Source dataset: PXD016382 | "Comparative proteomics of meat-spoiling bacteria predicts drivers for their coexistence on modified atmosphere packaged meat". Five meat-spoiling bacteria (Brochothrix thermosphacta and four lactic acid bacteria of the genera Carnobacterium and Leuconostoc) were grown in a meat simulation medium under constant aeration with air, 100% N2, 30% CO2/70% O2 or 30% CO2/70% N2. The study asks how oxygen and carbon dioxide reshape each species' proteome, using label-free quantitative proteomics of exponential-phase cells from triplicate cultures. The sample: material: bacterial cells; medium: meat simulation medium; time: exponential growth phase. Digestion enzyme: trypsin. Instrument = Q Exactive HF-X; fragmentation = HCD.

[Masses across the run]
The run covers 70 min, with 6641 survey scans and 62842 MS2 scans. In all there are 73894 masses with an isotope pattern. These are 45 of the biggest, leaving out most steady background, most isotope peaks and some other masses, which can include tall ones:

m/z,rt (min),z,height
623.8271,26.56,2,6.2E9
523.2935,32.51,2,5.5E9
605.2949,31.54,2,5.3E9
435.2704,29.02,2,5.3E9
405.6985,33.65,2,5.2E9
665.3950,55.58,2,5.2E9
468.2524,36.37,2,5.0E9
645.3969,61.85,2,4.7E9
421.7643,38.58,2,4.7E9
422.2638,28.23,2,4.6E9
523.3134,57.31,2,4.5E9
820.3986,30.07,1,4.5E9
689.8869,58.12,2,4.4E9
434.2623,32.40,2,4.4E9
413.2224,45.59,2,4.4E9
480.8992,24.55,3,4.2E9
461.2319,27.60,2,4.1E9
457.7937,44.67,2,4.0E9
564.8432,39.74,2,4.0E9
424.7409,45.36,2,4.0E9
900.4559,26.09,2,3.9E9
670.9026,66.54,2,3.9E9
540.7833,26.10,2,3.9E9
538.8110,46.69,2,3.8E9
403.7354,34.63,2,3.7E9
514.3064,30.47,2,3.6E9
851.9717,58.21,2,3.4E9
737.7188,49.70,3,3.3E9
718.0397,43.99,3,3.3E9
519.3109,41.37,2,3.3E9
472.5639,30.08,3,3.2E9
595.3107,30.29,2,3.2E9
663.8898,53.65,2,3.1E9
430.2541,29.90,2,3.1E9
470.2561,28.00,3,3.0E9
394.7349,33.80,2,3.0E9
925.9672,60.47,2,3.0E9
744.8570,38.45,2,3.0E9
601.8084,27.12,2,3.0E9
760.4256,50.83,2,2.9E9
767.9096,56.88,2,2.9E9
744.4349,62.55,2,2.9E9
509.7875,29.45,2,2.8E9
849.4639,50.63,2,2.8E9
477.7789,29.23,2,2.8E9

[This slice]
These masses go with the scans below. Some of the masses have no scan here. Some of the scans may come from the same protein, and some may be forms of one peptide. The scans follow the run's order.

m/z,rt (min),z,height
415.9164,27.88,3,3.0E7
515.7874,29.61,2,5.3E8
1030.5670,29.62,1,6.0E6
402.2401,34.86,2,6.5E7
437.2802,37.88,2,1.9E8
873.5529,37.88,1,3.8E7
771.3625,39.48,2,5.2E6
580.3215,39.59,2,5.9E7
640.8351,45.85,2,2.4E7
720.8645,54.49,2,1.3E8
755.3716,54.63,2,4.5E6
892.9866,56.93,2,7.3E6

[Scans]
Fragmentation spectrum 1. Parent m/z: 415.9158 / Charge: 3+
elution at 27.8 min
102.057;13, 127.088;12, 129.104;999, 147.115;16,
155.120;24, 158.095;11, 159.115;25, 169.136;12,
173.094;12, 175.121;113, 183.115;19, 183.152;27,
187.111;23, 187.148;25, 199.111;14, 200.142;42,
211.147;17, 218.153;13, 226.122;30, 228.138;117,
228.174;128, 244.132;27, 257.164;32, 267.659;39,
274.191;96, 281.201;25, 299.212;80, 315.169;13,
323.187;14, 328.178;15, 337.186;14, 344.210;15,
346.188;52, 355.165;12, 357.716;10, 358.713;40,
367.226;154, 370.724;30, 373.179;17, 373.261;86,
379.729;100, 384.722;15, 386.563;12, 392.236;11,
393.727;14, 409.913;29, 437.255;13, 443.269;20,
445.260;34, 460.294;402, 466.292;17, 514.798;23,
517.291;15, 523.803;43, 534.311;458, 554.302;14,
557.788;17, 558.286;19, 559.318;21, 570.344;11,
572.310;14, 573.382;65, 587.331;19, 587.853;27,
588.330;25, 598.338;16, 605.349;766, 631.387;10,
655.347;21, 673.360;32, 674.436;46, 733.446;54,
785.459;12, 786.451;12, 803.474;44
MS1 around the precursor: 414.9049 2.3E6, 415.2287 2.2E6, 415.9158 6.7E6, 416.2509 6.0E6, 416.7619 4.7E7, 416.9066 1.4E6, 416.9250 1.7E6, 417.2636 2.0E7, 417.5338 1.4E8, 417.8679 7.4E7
Ranking: {"AKDKETLSVVR": "very strong"}
Source protein: GatB/YqeY domain-containing protein (RAK27_04880, A0AAW9JQW5)
Peak labels:
* 102.06 = E immonium
* 158.10 = y1-17
* 175.12 = y1
* 183.12 = b2-17
* 200.14 = b2
* 257.16 = y2-17
* 274.19 = y2
* 315.17 = b3
* 328.18 = b6-18^2+
* 337.19 = b6^2+
* 355.17 = internal-DKE-18
* 373.18 = internal-DKE
* 373.26 = y3
* 384.72 = b7-18^2+
* 392.24 = y10^3+
* 393.73 = b7^2+
* 409.91 = prec-18^3+
* 443.27 = b4
* 460.29 = y4
* 466.29 = y8^2+
* 514.80 = y9-18^2+
* 523.80 = y9^2+
* 554.30 = b5-18
* 572.31 = b5
* 573.38 = y5
* 587.85 = y10^2+
* 655.35 = b6-18
* 673.36 = b6
* 785.46 = y7-18
* 786.45 = b7
* 803.47 = y7
Looks chimeric with: VKAPYVR [z=2] - b2 228.17, b3 299.21, y3 437.26, y4 534.31, y5 605.35, y6 733.45

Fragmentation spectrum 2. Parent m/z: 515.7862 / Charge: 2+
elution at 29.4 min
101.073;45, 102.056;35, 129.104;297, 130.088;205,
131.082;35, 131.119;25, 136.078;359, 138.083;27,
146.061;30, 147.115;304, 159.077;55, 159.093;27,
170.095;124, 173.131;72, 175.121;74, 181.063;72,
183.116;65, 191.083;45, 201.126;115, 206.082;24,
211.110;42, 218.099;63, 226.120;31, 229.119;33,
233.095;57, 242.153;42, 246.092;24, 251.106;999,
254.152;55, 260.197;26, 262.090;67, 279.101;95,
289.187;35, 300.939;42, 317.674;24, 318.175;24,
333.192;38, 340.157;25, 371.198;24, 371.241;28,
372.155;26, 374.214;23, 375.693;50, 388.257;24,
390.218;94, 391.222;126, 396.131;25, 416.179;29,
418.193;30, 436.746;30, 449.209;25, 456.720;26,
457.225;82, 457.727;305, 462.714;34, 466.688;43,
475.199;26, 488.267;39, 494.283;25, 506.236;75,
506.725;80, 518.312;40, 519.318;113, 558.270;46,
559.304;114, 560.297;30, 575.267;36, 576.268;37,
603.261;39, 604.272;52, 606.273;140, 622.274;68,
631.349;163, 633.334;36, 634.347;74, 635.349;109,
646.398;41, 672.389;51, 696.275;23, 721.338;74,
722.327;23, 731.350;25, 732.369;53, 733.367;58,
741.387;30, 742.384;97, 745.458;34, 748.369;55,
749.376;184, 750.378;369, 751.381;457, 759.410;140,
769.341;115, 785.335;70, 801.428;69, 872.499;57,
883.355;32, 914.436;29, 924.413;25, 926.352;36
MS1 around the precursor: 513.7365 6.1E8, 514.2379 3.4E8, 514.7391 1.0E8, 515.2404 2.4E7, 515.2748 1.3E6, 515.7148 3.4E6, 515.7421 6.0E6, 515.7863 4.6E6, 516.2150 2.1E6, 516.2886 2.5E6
Ranking: {"ASLQNEQIK": "very strong"}
Source protein: GatB/YqeY domain-containing protein (RAK27_04880, A0AAW9JQW5)
Peak labels:
* 101.07 = Q immonium
* 102.06 = E immonium
* 129.10 = y1-18
* 130.09 = y1-17
* 131.08 = a2
* 147.12 = y1
* 159.08 = b2
* 254.15 = b3-18
* 260.20 = y2
* 371.20 = y6-18^2+
* 388.26 = y3
* 436.75 = y7^2+
* 631.35 = y5
* 741.39 = y6-18
* 742.38 = y6-17
* 759.41 = y6
* 872.50 = y7

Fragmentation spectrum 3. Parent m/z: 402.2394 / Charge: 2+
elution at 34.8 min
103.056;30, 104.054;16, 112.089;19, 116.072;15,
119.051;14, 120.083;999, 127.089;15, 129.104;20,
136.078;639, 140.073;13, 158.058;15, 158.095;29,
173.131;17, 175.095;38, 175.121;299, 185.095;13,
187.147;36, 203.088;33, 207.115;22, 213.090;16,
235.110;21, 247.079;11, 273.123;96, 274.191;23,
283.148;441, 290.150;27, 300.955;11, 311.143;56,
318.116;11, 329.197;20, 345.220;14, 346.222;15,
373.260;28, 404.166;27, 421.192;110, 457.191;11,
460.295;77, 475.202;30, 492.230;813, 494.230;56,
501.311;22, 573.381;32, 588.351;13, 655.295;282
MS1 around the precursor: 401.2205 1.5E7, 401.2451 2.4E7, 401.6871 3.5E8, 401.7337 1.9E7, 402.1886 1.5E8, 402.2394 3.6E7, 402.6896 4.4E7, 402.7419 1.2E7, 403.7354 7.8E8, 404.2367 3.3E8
Relative to scan 1, this peptide measures about 442.26 Da lighter. Shared peaks include that scan's y1, y2, y3, y4 and y5.
Ranking: {"ETLSVVR": "strong"}
Source protein: GatB/YqeY domain-containing protein (RAK27_04880, A0AAW9JQW5)
Peak labels:
* 112.09 = R-17 immonium
* 158.10 = y1-17
* 175.12 = y1
* 213.09 = b2-18
* 274.19 = y2
* 373.26 = y3
* 460.30 = y4
* 573.38 = y5

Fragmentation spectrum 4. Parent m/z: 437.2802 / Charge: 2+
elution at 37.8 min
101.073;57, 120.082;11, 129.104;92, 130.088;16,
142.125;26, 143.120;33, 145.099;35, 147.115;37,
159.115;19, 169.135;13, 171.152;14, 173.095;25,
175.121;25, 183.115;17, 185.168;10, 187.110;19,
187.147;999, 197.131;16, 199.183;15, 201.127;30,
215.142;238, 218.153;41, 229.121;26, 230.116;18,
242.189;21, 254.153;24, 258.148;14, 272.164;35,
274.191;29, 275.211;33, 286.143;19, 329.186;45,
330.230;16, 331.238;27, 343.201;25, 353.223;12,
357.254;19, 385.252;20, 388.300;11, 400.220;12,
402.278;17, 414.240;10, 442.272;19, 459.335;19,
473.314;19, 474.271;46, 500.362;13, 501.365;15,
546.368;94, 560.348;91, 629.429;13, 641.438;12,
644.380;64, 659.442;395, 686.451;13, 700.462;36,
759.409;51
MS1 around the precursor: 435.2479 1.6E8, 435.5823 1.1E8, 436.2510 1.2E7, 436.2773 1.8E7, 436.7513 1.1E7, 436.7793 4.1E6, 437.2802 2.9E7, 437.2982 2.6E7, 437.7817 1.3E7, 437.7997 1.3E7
Ranking: {"TIVSAAIAK": "very strong"}
Source protein: GatB/YqeY domain-containing protein (RAK27_04880, A0AAW9JQW5)
Peak labels:
* 129.10 = y1-18
* 130.09 = y1-17
* 147.12 = y1
* 159.12 = internal-VS-28
* 187.11 = internal-VS
* 187.15 = a2
* 197.13 = b2-18
* 201.13 = y2-17
* 215.14 = b2
* 218.15 = y2
* 230.12 = internal-SAA
* 258.15 = internal-VSA
* 272.16 = y6-17^2+
* 329.19 = internal-VSAA
* 331.24 = y3
* 343.20 = internal-SAAI
* 385.25 = y4-17
* 402.28 = y4
* 473.31 = y5
* 560.35 = y6

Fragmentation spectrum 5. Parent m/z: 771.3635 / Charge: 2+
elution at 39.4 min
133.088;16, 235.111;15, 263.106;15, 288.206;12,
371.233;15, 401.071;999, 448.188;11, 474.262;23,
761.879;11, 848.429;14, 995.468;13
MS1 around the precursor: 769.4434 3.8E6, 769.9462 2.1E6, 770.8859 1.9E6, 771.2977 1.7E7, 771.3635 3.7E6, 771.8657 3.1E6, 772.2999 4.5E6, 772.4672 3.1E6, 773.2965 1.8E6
Ranking: {"DFGQVM[+15.9949]GAVM[+15.9949]PETK": "strong"}
Source protein: GatB/YqeY domain-containing protein (RAK27_04880, A0AAW9JQW5)
Peak labels:
* 235.11 = a2
* 263.11 = b2
* 448.19 = b4
* 474.26 = y4
* 848.43 = y8
* 995.47 = y9

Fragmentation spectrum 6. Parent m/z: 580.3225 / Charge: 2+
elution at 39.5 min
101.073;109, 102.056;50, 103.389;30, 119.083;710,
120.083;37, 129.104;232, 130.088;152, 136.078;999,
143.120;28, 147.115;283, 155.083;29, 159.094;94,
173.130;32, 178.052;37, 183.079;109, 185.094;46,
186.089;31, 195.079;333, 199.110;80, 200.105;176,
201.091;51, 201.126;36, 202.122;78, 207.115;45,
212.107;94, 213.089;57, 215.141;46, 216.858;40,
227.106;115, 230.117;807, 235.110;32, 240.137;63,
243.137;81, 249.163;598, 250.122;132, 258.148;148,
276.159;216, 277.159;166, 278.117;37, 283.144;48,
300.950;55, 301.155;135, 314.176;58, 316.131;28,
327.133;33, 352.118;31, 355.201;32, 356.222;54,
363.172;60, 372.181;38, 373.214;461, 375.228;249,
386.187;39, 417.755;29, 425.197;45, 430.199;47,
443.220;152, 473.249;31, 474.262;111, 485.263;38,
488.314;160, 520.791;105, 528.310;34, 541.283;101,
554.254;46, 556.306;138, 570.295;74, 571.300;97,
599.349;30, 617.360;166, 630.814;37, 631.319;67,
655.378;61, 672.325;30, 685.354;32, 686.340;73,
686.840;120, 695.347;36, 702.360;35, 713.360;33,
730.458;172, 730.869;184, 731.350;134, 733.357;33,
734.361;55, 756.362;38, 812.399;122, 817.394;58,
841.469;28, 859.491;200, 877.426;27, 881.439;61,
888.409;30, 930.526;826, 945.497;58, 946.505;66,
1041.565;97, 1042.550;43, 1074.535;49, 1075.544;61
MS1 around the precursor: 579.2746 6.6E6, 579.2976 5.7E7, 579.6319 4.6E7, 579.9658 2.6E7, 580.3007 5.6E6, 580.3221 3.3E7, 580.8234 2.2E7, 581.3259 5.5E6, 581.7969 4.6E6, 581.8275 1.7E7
Ranking: {"TQAEIEIVEK": "very strong"}
Source protein: GatB/YqeY domain-containing protein (RAK27_04880, A0AAW9JQW5)
Peak labels:
* 101.07 = Q immonium
* 102.06 = E immonium
* 129.10 = y1-18
* 130.09 = y1-17
* 147.12 = y1
* 202.12 = a2
* 212.11 = b2-18
* 213.09 = b2-17
* 230.12 = b2
* 258.15 = y2-18
* 276.16 = y2
* 283.14 = b3-18
* 301.16 = b3
* 314.18 = internal-AEI
* 356.22 = internal-IEI
* 372.18 = internal-EIE
* 375.23 = y3
* 430.20 = b4
* 443.22 = internal-AEIE
* 485.26 = internal-EIEI
* 488.31 = y4
* 520.79 = y9-18^2+
* 599.35 = y5-18
* 617.36 = y5
* 672.33 = b6
* 859.49 = y7
* 930.53 = y8
* 1041.57 = y9-17

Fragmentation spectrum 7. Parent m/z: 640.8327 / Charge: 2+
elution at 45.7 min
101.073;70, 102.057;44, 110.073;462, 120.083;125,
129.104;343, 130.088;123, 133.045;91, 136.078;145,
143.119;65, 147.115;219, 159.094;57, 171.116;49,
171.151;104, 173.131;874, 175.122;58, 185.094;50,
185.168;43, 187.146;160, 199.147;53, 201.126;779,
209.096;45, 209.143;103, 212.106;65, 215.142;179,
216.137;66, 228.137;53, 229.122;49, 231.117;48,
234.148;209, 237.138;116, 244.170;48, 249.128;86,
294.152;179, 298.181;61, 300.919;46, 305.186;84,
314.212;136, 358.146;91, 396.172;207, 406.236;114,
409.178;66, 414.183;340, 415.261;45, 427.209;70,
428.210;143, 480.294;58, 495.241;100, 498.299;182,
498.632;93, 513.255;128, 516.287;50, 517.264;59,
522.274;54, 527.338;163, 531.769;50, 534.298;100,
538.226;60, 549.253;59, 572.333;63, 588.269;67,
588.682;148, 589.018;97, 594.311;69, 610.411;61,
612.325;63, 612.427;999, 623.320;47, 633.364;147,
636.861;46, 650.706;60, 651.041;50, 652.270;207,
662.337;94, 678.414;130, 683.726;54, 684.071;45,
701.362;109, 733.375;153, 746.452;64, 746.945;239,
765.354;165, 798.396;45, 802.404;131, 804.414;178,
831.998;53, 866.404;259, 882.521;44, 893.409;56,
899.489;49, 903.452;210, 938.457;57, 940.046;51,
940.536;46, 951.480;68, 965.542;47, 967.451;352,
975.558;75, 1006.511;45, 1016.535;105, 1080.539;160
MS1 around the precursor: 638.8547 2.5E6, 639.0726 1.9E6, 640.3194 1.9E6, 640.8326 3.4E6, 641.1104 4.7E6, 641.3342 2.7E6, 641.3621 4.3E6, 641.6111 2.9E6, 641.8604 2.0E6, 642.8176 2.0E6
Ranking: {"SLLTTLNEDM[+15.9949]K": "very strong"}
Source protein: GatB/YqeY domain-containing protein (RAK27_04880, A0AAW9JQW5)
Peak labels:
* 102.06 = E immonium
* 129.10 = y1-18
* 130.09 = y1-17
* 147.12 = y1
* 173.13 = a2
* 201.13 = b2
* 294.15 = y2
* 314.21 = b3
* 409.18 = y3
* 415.26 = b4
* 498.30 = b5-18
* 531.77 = y9-18^2+
* 538.23 = y4
* 588.27 = y5-64
* 652.27 = y5
* 765.35 = y6
* 802.40 = y7-64
* 866.40 = y7
* 903.45 = y8-64
* 967.45 = y8
* 1016.54 = y9-64
* 1080.54 = y9
Looks chimeric with: EFHVVADTGIHARPATLLVQTASK [z=4] - y2 234.15, y3 305.19, y4 406.24, b3 414.18, b4 513.26, y5 534.30, b5 612.33, y6 633.36, y7 746.45

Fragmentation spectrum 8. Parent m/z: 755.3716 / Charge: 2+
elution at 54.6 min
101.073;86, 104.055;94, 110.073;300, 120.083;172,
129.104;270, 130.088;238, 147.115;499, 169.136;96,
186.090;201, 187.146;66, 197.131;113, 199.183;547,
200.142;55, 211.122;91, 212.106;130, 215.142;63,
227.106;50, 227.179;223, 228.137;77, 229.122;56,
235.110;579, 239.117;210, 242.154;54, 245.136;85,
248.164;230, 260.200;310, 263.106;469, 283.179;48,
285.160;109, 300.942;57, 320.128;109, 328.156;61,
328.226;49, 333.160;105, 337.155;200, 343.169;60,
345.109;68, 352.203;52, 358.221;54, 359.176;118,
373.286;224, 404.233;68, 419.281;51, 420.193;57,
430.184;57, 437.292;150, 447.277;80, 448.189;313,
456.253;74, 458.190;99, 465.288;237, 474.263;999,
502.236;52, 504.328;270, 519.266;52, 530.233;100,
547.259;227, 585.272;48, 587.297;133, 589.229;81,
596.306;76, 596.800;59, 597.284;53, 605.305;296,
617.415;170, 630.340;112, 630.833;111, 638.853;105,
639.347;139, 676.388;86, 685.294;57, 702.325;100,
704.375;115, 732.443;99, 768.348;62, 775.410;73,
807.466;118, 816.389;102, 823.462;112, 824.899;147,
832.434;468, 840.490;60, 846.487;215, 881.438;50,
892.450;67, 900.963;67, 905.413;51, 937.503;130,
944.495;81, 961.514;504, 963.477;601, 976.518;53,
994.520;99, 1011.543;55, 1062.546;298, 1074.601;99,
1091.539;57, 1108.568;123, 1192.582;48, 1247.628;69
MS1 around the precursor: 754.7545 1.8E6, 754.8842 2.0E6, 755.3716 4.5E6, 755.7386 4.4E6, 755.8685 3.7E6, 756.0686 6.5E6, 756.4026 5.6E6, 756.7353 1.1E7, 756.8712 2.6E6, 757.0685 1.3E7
Relative to scan 5, this peptide measures about 31.98 Da lighter. Shared peaks include that scan's b2, b4 and y4. Shifted by that mass: scan 5's y9 to 963.48.
Ranking: {"DFGQVMGAVMPETK": "very strong"}
Source protein: GatB/YqeY domain-containing protein (RAK27_04880, A0AAW9JQW5)
Peak labels:
* 101.07 = Q immonium
* 104.06 = M immonium
* 120.08 = F immonium
* 129.10 = y1-18
* 130.09 = y1-17
* 147.12 = y1
* 186.09 = internal-GQ
* 200.14 = internal-QV-28
* 227.11 = internal-PE
* 228.14 = internal-QV
* 235.11 = a2
* 248.16 = y2
* 263.11 = b2
* 285.16 = internal-GQV
* 320.13 = b3
* 328.16 = internal-PET
* 333.16 = internal-FGQ
* 420.19 = a4
* 448.19 = b4
* 456.25 = y4-18
* 474.26 = y4
* 519.27 = a5
* 530.23 = b5-17
* 547.26 = b5
* 587.30 = y5-18
* 605.31 = y5
* 704.38 = y6
* 775.41 = y7
* 832.43 = y8
* 963.48 = y9
* 1062.55 = y10
* 1247.63 = y12

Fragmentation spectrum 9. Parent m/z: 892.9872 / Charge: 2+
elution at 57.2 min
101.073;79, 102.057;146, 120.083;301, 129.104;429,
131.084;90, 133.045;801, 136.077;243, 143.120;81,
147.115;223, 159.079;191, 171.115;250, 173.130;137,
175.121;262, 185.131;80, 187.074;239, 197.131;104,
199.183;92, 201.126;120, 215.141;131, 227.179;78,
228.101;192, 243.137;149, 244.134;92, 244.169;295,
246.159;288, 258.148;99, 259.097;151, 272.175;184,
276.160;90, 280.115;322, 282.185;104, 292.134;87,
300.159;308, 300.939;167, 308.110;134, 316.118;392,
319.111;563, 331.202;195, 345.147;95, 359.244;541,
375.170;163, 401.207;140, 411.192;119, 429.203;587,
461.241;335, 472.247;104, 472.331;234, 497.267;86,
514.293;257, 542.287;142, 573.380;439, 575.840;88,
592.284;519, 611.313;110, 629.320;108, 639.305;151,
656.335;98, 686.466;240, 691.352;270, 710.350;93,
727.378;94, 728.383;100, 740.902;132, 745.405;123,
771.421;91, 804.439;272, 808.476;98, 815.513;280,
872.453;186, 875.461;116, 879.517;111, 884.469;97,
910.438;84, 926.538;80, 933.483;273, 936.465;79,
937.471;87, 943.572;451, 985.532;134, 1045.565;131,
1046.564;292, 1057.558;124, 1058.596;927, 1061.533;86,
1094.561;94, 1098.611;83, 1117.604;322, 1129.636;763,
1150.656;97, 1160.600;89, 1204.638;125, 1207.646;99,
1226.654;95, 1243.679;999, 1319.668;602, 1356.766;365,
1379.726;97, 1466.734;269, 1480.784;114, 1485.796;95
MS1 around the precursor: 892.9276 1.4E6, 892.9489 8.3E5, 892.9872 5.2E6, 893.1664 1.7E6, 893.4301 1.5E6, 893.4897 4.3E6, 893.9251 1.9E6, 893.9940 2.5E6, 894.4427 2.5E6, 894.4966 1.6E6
Ranking: {"LGEELNADQELTILAR": "very strong"}
Source protein: GatB/YqeY domain-containing protein (RAK27_04880, A0AAW9JQW5)
Peak labels:
* 101.07 = Q immonium
* 102.06 = E immonium
* 143.12 = a2
* 171.12 = b2
* 175.12 = y1
* 246.16 = y2
* 300.16 = b3
* 316.12 = internal-GEE
* 359.24 = y3
* 401.21 = a4
* 411.19 = b4-18
* 429.20 = b4
* 472.25 = internal-QELT
* 472.33 = y4
* 514.29 = a5
* 542.29 = b5
* 573.38 = y5
* 639.31 = b6-17
* 656.34 = b6
* 686.47 = y6
* 710.35 = b7-17
* 727.38 = b7
* 815.51 = y7
* 884.47 = prec-17^2+
* 926.54 = y8-17
* 943.57 = y8
* 1058.60 = y9
* 1129.64 = y10
* 1226.65 = y11-17
* 1243.68 = y11
* 1356.77 = y12

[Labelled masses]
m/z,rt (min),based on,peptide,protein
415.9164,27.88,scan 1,AKDKETLSVVR,GatB/YqeY domain-containing protein (A0AAW9JQW5)
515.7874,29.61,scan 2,ASLQNEQIK,GatB/YqeY domain-containing protein (A0AAW9JQW5)
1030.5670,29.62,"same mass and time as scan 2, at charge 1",ASLQNEQIK,GatB/YqeY domain-containing protein (A0AAW9JQW5)
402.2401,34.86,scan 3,ETLSVVR,GatB/YqeY domain-containing protein (A0AAW9JQW5)
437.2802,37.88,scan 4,TIVSAAIAK,GatB/YqeY domain-containing protein (A0AAW9JQW5)
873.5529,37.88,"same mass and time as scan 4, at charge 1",TIVSAAIAK,GatB/YqeY domain-containing protein (A0AAW9JQW5)
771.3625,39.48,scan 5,DFGQVM[+15.9949]GAVM[+15.9949]PETK,GatB/YqeY domain-containing protein (A0AAW9JQW5)
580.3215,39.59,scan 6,TQAEIEIVEK,GatB/YqeY domain-containing protein (A0AAW9JQW5)
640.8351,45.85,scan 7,SLLTTLNEDM[+15.9949]K,GatB/YqeY domain-containing protein (A0AAW9JQW5)
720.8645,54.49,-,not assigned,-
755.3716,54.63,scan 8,DFGQVMGAVMPETK,GatB/YqeY domain-containing protein (A0AAW9JQW5)
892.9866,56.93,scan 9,LGEELNADQELTILAR,GatB/YqeY domain-containing protein (A0AAW9JQW5)

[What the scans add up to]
- Scans 1, 2, 3, 4, 5, 6, 7, 8 and 9: 8 peptides of GatB/YqeY domain-containing protein (RAK27_04880, A0AAW9JQW5). These scans cover residues 2-12, 17-27, 31-55, 79-88, 101-109 and 117-130 of its 147 residues.